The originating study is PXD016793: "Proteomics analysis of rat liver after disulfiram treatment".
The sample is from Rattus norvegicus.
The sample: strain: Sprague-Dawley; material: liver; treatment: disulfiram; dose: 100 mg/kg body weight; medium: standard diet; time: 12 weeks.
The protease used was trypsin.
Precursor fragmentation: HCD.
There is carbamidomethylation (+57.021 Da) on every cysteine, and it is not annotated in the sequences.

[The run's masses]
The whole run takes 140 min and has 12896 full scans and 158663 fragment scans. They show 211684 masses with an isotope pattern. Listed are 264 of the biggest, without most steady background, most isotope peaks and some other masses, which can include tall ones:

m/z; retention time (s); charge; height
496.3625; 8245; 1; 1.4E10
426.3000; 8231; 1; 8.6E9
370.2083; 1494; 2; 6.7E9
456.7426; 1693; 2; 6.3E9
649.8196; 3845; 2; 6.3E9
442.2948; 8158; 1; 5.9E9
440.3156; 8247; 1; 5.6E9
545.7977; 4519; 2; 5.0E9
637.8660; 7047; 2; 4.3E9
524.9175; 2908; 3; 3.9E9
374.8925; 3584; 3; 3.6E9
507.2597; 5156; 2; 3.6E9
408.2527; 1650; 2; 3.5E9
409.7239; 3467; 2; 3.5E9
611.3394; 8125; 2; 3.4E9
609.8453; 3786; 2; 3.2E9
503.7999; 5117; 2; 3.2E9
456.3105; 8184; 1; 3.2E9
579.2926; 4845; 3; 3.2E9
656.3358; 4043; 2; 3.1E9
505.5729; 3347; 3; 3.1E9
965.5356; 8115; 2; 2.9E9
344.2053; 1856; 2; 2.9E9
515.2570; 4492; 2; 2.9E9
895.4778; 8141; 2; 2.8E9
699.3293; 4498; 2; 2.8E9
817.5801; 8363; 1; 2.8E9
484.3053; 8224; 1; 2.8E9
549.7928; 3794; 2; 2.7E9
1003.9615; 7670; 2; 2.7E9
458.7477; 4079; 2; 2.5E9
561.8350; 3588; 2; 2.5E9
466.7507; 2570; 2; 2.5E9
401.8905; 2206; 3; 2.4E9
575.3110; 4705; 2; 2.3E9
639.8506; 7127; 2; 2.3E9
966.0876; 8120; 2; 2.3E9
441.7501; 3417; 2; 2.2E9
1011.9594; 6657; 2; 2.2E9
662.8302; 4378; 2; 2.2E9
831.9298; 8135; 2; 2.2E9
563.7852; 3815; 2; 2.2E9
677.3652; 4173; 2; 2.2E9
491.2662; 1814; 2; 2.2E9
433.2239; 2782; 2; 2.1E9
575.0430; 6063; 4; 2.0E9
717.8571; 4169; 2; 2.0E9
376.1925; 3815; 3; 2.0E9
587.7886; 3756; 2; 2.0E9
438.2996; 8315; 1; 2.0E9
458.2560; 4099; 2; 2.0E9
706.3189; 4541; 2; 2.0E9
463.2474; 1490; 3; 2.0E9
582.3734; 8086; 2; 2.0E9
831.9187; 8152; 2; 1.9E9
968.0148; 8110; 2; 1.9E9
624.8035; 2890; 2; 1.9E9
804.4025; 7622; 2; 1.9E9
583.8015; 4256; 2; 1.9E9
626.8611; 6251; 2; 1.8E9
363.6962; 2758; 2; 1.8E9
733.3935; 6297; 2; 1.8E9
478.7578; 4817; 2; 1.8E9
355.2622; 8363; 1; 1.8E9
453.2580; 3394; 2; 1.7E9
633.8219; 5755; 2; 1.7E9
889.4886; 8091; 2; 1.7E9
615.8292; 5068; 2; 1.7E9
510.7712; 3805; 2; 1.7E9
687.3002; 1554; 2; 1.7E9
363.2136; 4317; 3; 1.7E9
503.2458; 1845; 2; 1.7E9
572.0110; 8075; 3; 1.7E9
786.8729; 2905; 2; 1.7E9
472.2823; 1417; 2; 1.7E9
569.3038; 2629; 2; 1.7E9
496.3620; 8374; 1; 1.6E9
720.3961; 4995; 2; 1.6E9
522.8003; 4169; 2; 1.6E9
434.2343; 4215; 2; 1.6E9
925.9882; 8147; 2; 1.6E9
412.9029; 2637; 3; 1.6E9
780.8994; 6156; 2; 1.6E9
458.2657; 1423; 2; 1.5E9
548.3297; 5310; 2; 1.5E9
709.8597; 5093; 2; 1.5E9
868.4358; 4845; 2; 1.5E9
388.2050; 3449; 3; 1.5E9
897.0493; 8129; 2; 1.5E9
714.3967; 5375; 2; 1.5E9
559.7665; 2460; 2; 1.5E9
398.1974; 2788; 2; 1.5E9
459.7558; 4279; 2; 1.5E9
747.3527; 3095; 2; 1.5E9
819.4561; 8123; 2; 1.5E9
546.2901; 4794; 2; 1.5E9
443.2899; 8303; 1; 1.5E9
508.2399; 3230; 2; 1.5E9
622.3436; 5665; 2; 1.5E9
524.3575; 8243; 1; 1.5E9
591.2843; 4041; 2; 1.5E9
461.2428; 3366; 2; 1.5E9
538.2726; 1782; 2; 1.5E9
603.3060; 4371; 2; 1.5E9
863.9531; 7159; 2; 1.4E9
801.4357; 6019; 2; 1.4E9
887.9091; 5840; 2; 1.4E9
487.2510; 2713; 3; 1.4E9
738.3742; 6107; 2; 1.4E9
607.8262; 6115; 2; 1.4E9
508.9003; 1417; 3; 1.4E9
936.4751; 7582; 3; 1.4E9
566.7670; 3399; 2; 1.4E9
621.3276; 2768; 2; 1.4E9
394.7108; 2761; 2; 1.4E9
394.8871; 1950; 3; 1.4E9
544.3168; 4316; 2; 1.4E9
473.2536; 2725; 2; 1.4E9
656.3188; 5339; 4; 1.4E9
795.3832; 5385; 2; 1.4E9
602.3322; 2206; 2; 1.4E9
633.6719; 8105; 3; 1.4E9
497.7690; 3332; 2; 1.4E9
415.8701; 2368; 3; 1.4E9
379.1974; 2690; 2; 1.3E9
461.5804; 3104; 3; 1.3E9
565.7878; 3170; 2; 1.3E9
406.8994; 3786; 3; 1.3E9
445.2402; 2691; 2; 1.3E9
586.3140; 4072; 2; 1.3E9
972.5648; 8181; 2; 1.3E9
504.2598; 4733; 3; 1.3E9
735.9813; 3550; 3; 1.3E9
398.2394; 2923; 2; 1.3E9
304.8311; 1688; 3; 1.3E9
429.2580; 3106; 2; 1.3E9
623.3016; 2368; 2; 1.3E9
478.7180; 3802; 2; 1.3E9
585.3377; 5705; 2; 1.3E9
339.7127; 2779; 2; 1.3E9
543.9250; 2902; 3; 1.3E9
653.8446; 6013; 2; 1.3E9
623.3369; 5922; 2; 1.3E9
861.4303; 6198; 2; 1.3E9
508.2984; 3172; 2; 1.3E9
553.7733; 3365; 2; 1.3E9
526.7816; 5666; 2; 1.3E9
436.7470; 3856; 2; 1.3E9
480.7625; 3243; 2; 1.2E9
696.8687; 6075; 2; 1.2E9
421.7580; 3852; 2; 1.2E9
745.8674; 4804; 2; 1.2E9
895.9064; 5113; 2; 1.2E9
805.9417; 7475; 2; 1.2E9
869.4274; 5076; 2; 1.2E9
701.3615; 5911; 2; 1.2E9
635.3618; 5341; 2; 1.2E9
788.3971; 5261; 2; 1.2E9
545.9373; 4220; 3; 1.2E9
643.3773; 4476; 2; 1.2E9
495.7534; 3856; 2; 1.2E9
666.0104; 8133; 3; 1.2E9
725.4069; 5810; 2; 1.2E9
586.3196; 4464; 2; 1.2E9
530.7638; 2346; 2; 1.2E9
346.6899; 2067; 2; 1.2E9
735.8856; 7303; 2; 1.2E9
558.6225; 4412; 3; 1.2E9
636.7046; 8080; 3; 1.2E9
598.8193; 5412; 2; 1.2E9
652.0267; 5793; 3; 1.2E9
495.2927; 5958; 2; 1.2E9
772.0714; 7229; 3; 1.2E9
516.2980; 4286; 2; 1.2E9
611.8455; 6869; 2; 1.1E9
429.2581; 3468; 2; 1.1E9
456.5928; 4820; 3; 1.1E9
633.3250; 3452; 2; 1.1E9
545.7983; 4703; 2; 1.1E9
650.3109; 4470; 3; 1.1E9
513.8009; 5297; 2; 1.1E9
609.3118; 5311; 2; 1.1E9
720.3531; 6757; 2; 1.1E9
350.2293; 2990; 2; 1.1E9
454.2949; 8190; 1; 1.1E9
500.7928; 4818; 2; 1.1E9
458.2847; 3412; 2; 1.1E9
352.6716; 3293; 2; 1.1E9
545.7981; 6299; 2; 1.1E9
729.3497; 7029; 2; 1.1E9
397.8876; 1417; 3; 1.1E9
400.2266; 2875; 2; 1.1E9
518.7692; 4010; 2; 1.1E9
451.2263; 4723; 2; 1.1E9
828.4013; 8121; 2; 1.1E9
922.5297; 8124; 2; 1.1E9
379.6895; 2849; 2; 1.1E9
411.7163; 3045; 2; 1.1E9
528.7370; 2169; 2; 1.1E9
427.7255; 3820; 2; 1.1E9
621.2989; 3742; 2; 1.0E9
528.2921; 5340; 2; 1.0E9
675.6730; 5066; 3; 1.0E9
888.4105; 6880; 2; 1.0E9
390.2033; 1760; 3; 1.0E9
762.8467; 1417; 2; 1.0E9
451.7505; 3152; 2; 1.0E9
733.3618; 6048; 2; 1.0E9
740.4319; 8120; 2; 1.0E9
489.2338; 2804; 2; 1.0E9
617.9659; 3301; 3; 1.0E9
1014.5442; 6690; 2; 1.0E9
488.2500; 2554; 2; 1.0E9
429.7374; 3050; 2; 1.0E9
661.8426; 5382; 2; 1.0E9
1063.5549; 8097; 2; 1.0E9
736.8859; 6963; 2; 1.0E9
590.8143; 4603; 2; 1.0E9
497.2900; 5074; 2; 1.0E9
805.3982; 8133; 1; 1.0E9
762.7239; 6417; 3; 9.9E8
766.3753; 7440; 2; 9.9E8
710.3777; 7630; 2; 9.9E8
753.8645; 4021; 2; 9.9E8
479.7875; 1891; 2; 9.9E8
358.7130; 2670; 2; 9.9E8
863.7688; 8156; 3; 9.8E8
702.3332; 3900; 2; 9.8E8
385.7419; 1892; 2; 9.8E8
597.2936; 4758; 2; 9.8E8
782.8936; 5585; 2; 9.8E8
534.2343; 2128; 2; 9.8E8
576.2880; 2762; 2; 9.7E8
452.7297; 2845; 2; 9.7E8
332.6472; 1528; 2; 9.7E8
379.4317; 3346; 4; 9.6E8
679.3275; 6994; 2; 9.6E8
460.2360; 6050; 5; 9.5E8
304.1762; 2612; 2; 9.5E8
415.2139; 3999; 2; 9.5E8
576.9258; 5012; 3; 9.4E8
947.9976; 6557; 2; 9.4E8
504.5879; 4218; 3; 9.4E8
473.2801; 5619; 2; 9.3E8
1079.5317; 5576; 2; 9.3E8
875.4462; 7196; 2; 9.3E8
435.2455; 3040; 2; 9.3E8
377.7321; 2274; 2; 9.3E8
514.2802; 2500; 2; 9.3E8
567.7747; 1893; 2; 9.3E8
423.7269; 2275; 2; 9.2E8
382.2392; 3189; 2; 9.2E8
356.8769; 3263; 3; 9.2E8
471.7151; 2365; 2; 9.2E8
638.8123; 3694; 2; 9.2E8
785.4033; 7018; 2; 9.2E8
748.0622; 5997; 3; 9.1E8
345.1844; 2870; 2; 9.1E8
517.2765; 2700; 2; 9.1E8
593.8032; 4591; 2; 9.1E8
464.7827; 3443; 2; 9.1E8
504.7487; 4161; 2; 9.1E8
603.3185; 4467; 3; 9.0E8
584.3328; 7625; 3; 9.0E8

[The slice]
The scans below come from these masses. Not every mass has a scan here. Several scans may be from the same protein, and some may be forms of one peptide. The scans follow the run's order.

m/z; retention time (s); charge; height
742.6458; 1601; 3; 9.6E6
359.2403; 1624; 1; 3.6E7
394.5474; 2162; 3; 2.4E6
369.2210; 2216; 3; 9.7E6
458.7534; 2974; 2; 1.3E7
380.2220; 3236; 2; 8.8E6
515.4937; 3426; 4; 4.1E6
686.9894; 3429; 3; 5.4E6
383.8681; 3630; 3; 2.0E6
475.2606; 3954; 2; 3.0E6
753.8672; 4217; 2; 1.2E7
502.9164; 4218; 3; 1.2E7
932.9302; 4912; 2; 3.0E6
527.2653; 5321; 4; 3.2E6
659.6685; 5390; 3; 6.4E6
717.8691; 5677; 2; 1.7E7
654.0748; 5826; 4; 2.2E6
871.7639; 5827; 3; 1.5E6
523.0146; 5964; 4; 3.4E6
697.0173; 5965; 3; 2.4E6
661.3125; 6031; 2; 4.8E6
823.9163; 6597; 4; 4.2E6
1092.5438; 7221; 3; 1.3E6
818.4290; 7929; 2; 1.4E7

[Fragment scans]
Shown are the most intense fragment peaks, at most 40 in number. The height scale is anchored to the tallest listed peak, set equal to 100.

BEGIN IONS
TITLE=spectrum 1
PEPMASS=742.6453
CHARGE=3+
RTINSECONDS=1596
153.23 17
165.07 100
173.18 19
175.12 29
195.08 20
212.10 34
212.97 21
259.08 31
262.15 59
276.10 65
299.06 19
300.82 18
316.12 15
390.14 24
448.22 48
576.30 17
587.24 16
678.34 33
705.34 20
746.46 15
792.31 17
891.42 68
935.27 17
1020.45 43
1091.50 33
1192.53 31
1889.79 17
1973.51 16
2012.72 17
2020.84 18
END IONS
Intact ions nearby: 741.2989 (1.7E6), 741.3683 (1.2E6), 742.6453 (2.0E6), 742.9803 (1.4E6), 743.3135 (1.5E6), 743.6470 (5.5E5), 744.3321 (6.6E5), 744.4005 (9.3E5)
Candidate: M[Oxidation]QNNSAENETAEGEEKGESR, confident, 99%
Identified fragments: {"175.12": "y1", "212.10": "b2-CH4SO", "259.08": "b2-NH3", "262.15": "y2", "276.10": "b2", "390.14": "b3", "448.22": "y4", "576.30": "y5", "705.34": "y6", "891.42": "y8", "1020.45": "y9", "1091.50": "y10", "1192.53": "y11"}

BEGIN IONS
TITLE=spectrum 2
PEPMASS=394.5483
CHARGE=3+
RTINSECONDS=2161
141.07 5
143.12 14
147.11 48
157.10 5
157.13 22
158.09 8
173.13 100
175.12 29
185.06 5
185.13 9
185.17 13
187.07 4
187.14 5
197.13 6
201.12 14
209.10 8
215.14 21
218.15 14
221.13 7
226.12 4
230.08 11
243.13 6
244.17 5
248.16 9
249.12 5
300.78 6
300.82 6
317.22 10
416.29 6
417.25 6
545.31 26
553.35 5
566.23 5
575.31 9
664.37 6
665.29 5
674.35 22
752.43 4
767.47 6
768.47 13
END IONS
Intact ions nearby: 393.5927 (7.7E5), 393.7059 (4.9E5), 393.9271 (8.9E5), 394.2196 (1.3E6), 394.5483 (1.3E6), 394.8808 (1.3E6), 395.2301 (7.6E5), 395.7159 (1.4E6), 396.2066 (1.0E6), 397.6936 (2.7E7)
Candidate: SLDNAQHVVAK, confident, 99%
Identified fragments: {"147.11": "y1", "173.13": "a2", "201.12": "b2", "218.15": "y2", "230.08": "int. DN", "317.22": "y3", "416.29": "y4", "553.35": "y5", "664.37": "y6-NH3"}

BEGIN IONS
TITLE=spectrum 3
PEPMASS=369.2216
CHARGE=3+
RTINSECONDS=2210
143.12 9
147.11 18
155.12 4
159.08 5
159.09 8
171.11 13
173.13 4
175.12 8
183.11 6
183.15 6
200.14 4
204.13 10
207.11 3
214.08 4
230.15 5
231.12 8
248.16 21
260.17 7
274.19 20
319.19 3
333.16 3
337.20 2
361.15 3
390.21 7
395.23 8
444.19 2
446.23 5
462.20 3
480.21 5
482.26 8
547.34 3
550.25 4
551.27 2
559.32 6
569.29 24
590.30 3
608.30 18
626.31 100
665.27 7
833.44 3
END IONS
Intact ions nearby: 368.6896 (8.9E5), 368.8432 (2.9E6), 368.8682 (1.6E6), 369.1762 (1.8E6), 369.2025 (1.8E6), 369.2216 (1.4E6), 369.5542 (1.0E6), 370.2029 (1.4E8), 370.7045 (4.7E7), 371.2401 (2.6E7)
Candidate: AKHPIIGDVR, probable, 90%
Identified fragments: {"175.12": "y1", "183.11": "b2-NH3", "200.14": "b2", "274.19": "y2", "319.19": "b3-H2O", "337.20": "b3", "446.23": "y4", "547.34": "b5", "559.32": "y5"}
Apparently also in the isolation window: LGSSFTK, 2+, precursor 370.20. Ions: y1 147.11, b2 171.11, y2 248.16, y3 395.23, y4 482.26, y5 569.29, y6 626.31

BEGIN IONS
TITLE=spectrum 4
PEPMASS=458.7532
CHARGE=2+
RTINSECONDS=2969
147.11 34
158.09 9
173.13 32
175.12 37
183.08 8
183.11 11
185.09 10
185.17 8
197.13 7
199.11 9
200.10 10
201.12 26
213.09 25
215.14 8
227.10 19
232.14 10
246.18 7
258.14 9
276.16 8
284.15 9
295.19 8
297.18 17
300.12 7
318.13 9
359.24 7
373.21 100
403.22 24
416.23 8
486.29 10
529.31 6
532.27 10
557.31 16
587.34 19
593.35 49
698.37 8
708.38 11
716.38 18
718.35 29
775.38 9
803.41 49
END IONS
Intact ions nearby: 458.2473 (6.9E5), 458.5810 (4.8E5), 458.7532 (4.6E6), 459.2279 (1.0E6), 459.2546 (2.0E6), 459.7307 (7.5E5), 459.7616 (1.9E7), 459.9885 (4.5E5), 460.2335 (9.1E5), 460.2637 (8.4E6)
Candidate: LSETLPEK, confident, 99%
Identified fragments: {"147.11": "y1", "173.13": "a2", "183.11": "b2-H2O", "197.13": "int. TL-H2O", "199.11": "int. PE-CO", "201.12": "b2", "215.14": "int. TL", "227.10": "int. PE", "258.14": "y2-H2O", "276.16": "y2", "300.12": "int. SET-H2O", "318.13": "int. SET", "373.21": "y3", "486.29": "y4", "587.34": "y5", "698.37": "y6-H2O", "716.38": "y6", "803.41": "y7"}

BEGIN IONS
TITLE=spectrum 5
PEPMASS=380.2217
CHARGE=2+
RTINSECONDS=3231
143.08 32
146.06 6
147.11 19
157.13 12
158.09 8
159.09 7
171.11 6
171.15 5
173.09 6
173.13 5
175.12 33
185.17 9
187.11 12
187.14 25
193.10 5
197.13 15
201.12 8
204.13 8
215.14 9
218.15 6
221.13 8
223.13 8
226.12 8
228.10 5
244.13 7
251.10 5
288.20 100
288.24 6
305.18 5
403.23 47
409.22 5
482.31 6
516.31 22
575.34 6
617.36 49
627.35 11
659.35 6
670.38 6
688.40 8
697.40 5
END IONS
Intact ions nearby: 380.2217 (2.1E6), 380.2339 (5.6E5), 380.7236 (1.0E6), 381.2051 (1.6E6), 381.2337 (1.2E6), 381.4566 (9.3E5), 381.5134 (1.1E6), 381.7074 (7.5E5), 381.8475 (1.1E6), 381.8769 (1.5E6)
Candidate: AATLDLR, confident, 99%
Identified fragments: {"143.08": "b2", "158.09": "y1-NH3", "173.09": "int. AT", "175.12": "y1", "187.14": "int. TL-CO", "197.13": "int. TL-H2O", "215.14": "int. TL", "226.12": "b3-H2O", "244.13": "b3", "288.20": "y2", "403.23": "y3", "516.31": "y4", "617.36": "y5", "670.38": "y6-H2O", "688.40": "y6"}

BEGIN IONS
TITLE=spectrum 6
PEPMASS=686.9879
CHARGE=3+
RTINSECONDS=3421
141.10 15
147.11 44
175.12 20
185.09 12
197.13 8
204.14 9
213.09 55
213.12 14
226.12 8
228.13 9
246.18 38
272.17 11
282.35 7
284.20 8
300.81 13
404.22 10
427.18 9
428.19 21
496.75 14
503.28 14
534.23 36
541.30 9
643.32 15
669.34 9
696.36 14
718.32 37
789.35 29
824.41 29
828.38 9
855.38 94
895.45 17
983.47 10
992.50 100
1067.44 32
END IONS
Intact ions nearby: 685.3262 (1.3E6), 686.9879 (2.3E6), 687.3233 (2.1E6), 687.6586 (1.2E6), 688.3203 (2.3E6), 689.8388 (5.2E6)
Candidate: GPYREDHPDPAGAYASEVK, probable, 90%
Identified fragments: {"147.11": "y1", "185.09": "int. PD-CO", "213.09": "int. PD", "226.12": "int. PAG", "246.18": "y2", "428.19": "b7^2", "496.75": "y10^2", "534.23": "b9^2", "696.36": "y6", "718.32": "b6", "824.41": "y8", "855.38": "b7", "895.45": "y9", "992.50": "y10", "1067.44": "b9"}

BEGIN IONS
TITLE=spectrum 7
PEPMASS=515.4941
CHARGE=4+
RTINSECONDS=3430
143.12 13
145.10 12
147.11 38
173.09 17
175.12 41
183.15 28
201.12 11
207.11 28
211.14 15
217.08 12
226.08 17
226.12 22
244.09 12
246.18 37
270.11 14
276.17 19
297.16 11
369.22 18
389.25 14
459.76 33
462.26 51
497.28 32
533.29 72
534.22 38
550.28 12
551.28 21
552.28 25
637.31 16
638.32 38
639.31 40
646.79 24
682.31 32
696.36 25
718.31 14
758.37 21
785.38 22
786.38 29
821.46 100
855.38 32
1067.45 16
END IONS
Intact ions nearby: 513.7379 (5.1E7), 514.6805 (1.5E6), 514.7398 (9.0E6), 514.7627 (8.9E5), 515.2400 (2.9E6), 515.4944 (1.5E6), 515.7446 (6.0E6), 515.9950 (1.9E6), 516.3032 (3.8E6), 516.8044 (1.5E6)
Same neutral mass as scan 6, in a different charge state and at about the same time. The peaks in common include scan 6's b6, b7, b9, y1, y2 and y6.
Candidate: GPYREDHPDPAGAYASEVK, confident, 99%
Identified fragments: {"147.11": "y1", "226.12": "int. PAG", "246.18": "y2", "297.16": "int. PAGA", "462.26": "y4", "533.29": "y5", "646.79": "b12^2", "682.31": "b13^2", "696.36": "y6", "718.31": "b6", "855.38": "b7", "1067.45": "b9"}

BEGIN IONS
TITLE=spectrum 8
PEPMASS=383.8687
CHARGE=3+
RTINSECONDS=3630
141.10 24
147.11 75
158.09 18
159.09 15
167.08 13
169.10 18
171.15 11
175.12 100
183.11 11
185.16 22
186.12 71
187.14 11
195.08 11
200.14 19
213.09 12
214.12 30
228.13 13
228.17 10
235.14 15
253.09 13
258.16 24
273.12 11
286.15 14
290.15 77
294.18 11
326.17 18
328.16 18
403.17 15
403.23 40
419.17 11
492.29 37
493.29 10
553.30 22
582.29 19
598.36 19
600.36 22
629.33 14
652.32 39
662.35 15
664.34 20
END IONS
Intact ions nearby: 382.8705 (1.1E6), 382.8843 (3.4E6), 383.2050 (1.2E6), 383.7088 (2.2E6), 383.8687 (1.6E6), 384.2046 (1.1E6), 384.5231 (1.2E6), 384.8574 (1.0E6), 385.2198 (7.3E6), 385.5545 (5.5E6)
Candidate: EEVKNFLDR, confident, 98%
Identified fragments: {"158.09": "y1-NH3", "175.12": "y1", "273.12": "y2-NH3", "290.15": "y2", "403.23": "y3", "582.29": "b5-H2O", "664.34": "y5"}

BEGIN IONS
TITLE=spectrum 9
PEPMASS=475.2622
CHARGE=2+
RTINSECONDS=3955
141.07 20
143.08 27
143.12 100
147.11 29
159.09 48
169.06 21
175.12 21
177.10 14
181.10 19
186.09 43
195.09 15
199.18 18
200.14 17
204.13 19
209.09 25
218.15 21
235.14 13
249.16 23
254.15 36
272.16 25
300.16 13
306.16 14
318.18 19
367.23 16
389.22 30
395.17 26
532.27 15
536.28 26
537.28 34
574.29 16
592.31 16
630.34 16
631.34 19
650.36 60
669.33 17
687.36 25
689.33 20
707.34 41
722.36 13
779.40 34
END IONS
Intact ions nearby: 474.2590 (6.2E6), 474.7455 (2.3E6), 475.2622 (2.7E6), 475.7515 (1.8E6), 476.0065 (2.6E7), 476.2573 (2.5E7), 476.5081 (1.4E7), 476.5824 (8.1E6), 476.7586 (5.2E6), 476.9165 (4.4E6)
Candidate: [Acetyl]-KEIAYQR, unlikely, 25%; K[Acetyl]EIAYQR, unlikely, 5%
Identified fragments (top candidate): {"143.12": "a1", "175.12": "y1", "272.16": "a2", "300.16": "b2", "537.28": "y4", "650.36": "y5", "779.40": "y6"}

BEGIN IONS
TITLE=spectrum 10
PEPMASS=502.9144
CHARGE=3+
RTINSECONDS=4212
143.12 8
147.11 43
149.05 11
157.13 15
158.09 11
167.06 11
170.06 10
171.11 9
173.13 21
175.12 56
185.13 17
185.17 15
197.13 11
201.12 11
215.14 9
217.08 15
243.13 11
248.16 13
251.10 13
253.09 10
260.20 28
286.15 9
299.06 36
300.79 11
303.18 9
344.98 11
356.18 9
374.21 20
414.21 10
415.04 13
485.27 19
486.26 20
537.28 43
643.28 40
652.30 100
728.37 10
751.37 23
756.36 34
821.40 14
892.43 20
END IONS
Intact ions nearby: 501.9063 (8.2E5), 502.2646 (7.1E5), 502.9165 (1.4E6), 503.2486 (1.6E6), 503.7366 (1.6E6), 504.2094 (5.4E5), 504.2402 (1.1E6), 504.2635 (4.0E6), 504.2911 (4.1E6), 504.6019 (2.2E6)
Candidate: YLHDNIVDYAQR, confident, 99%
Identified fragments: {"158.09": "y1-NH3", "175.12": "y1", "253.09": "int. HD", "286.15": "y2-NH3", "303.18": "y2", "374.21": "y3", "414.21": "b3", "537.28": "y4", "643.28": "b5", "652.30": "y5", "751.37": "y6", "756.36": "b6"}

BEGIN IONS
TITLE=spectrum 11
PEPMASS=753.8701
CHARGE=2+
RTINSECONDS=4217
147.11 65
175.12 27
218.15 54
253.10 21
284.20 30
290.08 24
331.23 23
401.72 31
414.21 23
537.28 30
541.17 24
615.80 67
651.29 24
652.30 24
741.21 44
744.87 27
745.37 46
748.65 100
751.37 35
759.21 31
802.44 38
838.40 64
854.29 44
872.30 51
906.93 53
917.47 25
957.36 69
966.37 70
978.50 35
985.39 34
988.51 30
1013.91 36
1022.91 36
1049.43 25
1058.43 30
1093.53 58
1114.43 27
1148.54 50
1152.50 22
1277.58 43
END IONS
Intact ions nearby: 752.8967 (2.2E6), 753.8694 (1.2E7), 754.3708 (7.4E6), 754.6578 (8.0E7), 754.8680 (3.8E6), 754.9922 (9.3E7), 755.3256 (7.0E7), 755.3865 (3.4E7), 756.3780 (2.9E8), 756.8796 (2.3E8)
Same neutral mass as scan 10, in a different charge state and at about the same time. Shared peaks include that scan's b3, y1, y4, y5 and y6.
Candidate: YLHDNIVDYAQR, confident, 99%
Identified fragments: {"175.12": "y1", "414.21": "b3", "537.28": "y4", "615.80": "y10^2", "652.30": "y5", "751.37": "y6", "978.50": "y8", "1093.53": "y9"}
Apparently also in the isolation window: ECCHGDLLECADDRAELAK, 3+, precursor 754.66. Ions: y1 147.11, y2 218.15, b2 290.08, y3 331.23, b6 759.21, y7 802.44, b7 872.30, y8 917.47, b8 985.39, y9 988.51, b9 1114.43, y10 1148.54, y11 1277.58

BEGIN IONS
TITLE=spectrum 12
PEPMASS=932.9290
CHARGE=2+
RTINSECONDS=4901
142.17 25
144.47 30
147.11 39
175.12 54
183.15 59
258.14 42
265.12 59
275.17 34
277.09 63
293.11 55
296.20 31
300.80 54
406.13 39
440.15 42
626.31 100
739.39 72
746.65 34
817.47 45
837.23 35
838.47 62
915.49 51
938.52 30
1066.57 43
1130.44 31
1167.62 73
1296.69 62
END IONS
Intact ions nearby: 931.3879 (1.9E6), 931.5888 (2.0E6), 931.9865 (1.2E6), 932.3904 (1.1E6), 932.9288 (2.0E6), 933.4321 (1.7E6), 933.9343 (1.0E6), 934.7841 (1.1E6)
Candidate: YEM[Oxidation]EETEVVITSYQK, confident, 99%
Identified fragments: {"147.11": "y1", "258.14": "y2-NH3", "265.12": "a2", "275.17": "y2", "277.09": "int. EM[Oxidation]", "293.11": "b2", "406.13": "int. EM[Oxidation]E", "440.15": "b3", "626.31": "y5", "739.39": "y6", "838.47": "y7", "1066.57": "y9", "1167.62": "y10", "1296.69": "y11"}

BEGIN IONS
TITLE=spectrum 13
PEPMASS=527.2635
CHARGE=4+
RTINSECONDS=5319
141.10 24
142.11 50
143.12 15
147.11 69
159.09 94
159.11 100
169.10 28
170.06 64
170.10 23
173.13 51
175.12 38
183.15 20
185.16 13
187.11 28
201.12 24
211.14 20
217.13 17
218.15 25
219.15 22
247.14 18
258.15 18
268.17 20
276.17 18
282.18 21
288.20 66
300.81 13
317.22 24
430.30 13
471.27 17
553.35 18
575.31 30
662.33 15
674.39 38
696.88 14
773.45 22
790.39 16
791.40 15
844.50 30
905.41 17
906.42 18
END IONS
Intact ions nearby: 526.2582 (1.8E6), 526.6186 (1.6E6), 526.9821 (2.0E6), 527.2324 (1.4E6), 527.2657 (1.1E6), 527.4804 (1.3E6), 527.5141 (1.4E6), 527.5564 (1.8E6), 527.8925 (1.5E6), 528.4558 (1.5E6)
Candidate: FKPPM[Oxidation]CFSLDNAQHVVAK via the M+1 peak, possible, 45%
Identified fragments: {"147.11": "y1", "159.11": "y3^2", "201.12": "y2-NH3", "218.15": "y2", "276.17": "b2", "317.22": "y3", "553.35": "y5", "906.42": "y16-H2O^2"}

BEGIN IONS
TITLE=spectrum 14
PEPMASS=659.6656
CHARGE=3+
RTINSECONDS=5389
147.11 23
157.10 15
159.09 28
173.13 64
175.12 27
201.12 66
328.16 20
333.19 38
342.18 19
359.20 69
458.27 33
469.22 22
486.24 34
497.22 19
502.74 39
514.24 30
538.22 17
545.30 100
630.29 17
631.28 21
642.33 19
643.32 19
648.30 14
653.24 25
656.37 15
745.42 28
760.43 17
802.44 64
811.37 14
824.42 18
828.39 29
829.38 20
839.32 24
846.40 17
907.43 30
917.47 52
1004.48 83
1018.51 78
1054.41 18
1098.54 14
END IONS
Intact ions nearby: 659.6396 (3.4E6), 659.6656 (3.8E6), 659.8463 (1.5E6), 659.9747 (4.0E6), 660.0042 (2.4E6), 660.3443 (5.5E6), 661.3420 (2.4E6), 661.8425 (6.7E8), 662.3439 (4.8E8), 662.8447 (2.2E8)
Candidate: QKEFDPTITDGSLSVPSR, probable, 90%
Identified fragments: {"173.13": "int. SL-CO", "175.12": "y1", "201.12": "int. SL", "342.18": "y3-NH3", "359.20": "y3", "458.27": "y4", "545.30": "y5", "630.29": "b5-H2O", "631.28": "b5-NH3", "648.30": "b5", "745.42": "y7", "802.44": "y8", "828.39": "b7-H2O", "829.38": "b7-NH3", "846.40": "b7", "917.47": "y9", "1018.51": "y10"}

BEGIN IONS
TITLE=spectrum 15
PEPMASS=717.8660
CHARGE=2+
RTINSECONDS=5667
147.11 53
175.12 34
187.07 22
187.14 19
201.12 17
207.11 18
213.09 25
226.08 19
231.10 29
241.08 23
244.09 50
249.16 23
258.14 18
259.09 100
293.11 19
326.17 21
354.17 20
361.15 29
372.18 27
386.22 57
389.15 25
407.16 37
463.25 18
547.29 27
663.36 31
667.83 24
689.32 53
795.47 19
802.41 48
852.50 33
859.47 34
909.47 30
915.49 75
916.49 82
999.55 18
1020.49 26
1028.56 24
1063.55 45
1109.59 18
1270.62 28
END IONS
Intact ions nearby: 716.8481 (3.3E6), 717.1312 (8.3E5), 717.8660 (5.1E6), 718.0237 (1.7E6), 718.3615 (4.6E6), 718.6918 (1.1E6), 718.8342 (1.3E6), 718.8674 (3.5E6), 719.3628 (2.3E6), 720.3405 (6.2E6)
Candidate: ENYILLSTDGPGR, confident, 99%
Identified fragments: {"175.12": "y1", "226.08": "b2-H2O", "244.09": "b2", "386.22": "y4", "389.15": "b3-H2O", "407.16": "b3", "689.32": "y7", "802.41": "y8", "915.49": "y9", "916.49": "y9 iso1"}

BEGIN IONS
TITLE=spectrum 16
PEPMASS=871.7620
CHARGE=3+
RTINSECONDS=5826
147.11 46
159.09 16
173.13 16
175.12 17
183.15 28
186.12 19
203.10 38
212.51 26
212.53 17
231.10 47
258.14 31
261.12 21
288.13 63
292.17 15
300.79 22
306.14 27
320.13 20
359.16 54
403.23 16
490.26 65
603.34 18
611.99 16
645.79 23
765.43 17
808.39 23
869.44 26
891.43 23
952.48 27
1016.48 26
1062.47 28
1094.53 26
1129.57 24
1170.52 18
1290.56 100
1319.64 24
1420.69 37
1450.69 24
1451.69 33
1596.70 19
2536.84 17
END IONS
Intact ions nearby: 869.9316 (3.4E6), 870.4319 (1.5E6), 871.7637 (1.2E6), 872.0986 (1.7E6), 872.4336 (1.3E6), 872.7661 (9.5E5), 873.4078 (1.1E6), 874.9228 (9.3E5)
Candidate: TEQLQAHATNVGSFLM[Oxidation]EHLSQQK, confident, 99%
Identified fragments: {"147.11": "y1", "203.10": "a2", "231.10": "b2", "258.14": "y2-NH3", "359.16": "b3", "403.23": "y3", "490.26": "y4", "603.34": "y5", "808.39": "b7", "869.44": "y7", "1016.48": "y8", "1094.53": "b10", "1129.57": "y9", "1319.64": "b13-H2O", "1420.69": "y12"}

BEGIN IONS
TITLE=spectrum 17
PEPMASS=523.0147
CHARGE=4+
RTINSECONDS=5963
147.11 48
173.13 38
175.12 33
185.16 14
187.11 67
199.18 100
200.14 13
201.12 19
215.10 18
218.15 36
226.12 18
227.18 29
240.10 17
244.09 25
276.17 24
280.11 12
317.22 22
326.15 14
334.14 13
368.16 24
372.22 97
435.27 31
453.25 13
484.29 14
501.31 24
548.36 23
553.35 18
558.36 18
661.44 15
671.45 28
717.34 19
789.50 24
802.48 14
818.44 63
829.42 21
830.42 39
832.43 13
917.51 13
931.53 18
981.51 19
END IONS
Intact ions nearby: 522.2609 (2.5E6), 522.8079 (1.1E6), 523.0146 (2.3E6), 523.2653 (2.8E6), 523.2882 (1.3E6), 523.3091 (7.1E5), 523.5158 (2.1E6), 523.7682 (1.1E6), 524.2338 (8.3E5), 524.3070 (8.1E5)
Against scan 2, this peptide measures about 907.41 Da heavier. Recurring here: scan 2's y1, y2, y3 and y5.
Candidate: FKPPMCFSLDNAQHVVAK, probable, 90%
Identified fragments: {"147.11": "y1", "200.14": "y2-H2O", "201.12": "y2-NH3", "218.15": "y2", "276.17": "b2", "317.22": "y3", "453.25": "b4-NH3", "553.35": "y5", "981.51": "y9"}

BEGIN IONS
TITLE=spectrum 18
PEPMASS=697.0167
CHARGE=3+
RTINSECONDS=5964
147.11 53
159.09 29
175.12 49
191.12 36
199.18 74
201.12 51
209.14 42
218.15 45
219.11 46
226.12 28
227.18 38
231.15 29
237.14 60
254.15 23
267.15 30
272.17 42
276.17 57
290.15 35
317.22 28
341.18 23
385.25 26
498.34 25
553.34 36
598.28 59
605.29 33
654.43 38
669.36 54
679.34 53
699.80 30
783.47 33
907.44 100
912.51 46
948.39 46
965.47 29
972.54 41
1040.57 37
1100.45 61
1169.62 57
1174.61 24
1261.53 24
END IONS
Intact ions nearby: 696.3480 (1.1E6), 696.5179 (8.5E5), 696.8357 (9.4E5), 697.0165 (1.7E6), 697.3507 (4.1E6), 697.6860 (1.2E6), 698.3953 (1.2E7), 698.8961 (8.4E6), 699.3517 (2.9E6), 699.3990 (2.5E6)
Same neutral mass as scan 17, at another charge and at about the same time. Shared peaks include that scan's b2, y1, y2, y3 and y5.
Candidate: FKPPMCFSLDNAQHVVAK, probable, 90%
Identified fragments: {"147.11": "y1", "201.12": "y2-NH3", "218.15": "y2", "276.17": "b2", "317.22": "y3", "553.34": "y5", "605.29": "y16^3", "907.44": "y16^2"}

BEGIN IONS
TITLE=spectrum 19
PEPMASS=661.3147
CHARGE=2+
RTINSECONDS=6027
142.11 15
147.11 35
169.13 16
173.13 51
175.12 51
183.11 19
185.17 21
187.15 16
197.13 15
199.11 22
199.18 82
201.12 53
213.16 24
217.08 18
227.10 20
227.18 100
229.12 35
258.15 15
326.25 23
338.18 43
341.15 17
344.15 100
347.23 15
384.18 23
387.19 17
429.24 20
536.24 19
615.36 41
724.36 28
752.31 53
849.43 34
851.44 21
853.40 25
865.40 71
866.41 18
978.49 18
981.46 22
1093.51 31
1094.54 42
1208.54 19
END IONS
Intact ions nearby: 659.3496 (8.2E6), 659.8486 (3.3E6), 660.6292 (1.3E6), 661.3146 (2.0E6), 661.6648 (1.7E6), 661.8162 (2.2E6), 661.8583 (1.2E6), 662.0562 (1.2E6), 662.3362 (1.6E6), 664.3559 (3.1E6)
Candidate: LDDILTDMEEK, confident, 99%
Identified fragments: {"147.11": "y1", "201.12": "a2", "229.12": "b2", "258.15": "y2-H2O", "344.15": "b3", "387.19": "y3-H2O", "536.24": "y4", "752.31": "y6", "865.40": "y7", "978.49": "y8", "1093.51": "y9", "1208.54": "y10"}

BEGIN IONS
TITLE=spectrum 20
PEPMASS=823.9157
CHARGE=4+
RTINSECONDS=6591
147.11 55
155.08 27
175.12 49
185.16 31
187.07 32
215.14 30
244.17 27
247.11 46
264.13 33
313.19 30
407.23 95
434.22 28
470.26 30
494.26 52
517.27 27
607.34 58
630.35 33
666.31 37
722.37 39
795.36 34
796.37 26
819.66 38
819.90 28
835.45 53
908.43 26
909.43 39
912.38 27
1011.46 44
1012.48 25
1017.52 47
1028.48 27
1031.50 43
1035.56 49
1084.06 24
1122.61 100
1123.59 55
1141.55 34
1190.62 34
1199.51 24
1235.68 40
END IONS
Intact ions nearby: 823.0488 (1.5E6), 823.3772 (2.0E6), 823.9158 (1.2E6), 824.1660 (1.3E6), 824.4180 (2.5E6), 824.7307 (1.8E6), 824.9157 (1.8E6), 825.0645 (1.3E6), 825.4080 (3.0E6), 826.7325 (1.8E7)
Candidate: QYTGHQDVVVLDHAYHGHLSSLIDISPYK, probable, 90%
Identified fragments: {"147.11": "y1", "264.13": "a2", "407.23": "y3", "494.26": "y4", "607.34": "y5", "722.37": "y6", "819.66": "parent-NH3^4", "819.90": "parent-NH3^4 iso1", "835.45": "y7", "912.38": "b8-NH3", "1011.46": "b9-NH3", "1028.48": "b9", "1035.56": "y9", "1122.61": "y10", "1235.68": "y11"}
Apparently also in the isolation window: IAQLEEELEEEQGNTELINDR, 3+, precursor 824.73. Ions: y1 175.12, b3 313.19, y4 517.27, y5 630.35, y9 1031.50

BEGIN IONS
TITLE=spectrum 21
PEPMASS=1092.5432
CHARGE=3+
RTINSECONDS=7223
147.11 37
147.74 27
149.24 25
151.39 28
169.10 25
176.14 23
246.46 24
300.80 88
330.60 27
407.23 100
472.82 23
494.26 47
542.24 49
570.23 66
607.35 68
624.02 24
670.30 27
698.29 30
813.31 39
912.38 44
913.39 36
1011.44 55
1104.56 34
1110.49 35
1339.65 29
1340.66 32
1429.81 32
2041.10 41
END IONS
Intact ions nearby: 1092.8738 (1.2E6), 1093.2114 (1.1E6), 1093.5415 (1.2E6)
Compared with scan 20, the neutral mass is about 17.03 Da lighter. The peaks in common include scan 20's y1, y3, y4 and y5. Moved by the same mass: that scan's b9 to 1011.44.
Candidate: [Gln->pyro-Glu]-QYTGHQDVVVLDHAYHGHLSSLIDISPYK, probable, 90%
Identified fragments: {"147.11": "y1", "407.23": "y3", "494.26": "y4", "542.24": "a5", "570.23": "b5", "607.35": "y5", "698.29": "b6", "813.31": "b7", "912.38": "b8", "1011.44": "b9"}

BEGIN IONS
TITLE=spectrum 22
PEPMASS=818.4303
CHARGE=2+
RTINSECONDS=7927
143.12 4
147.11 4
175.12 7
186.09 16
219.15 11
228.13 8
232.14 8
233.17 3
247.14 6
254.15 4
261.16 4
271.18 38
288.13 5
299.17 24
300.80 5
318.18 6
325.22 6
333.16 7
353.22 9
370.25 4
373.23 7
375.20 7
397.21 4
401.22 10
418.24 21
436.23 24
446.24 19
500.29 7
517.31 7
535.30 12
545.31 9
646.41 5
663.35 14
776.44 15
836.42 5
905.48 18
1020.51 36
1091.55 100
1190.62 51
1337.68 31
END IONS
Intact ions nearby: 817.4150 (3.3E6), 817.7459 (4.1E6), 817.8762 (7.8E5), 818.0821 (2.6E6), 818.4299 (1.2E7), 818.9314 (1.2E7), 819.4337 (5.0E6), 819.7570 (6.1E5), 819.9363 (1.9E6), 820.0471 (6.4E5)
Candidate: AGGLFVADEIQVGFGR, confident, 99%
Identified fragments: {"175.12": "y1", "186.09": "b3", "219.15": "int. FV-CO", "228.13": "int. QV", "232.14": "y2", "233.17": "int. LF-CO", "247.14": "int. FV", "261.16": "int. LF", "271.18": "a4", "299.17": "b4", "318.18": "int. GLF", "375.20": "int. GGLF", "418.24": "a5", "436.23": "y4", "446.24": "b5", "517.31": "a6", "535.30": "y5", "545.31": "b6", "663.35": "y6", "776.44": "y7", "905.48": "y8", "1020.51": "y9", "1091.55": "y10", "1190.62": "y11", "1337.68": "y12"}

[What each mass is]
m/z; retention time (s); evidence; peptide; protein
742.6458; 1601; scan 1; M[Oxidation]QNNSAENETAEGEEKGESR; Cald1
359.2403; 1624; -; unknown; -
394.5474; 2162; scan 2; SLDNAQHVVAK; Phykpl
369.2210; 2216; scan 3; AKHPIIGDVR; Phykpl
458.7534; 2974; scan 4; LSETLPEK; Phykpl
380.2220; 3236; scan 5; AATLDLR; Phykpl
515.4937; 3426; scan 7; GPYREDHPDPAGAYASEVK; Phykpl
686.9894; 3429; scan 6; GPYREDHPDPAGAYASEVK; Phykpl
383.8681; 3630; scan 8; EEVKNFLDR; Cald1
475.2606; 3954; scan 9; [Acetyl]-KEIAYQR (only a guess); a variant or close relative of Cald1, if the peptide is right
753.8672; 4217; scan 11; YLHDNIVDYAQR; Phykpl
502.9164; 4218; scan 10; YLHDNIVDYAQR; Phykpl
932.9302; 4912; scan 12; YEM[Oxidation]EETEVVITSYQK; Cald1
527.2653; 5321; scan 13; FKPPM[Oxidation]CFSLDNAQHVVAK via the M+1 peak (only a guess); Phykpl, if the peptide is right
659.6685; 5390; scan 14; QKEFDPTITDGSLSVPSR; Cald1
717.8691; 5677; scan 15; ENYILLSTDGPGR; Phykpl
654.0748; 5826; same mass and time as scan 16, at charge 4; TEQLQAHATNVGSFLM[Oxidation]EHLSQQK; Phykpl
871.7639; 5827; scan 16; TEQLQAHATNVGSFLM[Oxidation]EHLSQQK; Phykpl
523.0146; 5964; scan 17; FKPPMCFSLDNAQHVVAK; Phykpl
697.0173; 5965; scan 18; FKPPMCFSLDNAQHVVAK; Phykpl
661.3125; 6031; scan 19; LDDILTDMEEK; Phykpl
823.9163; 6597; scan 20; QYTGHQDVVVLDHAYHGHLSSLIDISPYK; Phykpl
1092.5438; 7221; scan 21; [Gln->pyro-Glu]-QYTGHQDVVVLDHAYHGHLSSLIDISPYK; Phykpl
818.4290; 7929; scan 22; AGGLFVADEIQVGFGR; Phykpl

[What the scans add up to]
- Scans 1, 8, 12 and 14: 4 peptides of Non-muscle caldesmon (Cald1, Q62736). These scans cover residues 112-129, 131-150, 154-168 and 214-222 of its 531 residues. Scan 9 may belong here too.
- Scans 2, 3, 4, 5, 6, 7, 10, 11, 15, 16, 17, 18, 19, 20, 21 and 22: 12 peptides of 5-phosphohydroxy-L-lysine phospho-lyase (Phykpl, A0A8J8XD81). These scans cover residues 9-15, 84-103, 126-154, 176-194, 239-254, 329-361, 394-406 and 411-439 of its 481 residues. Scan 13 may belong here too.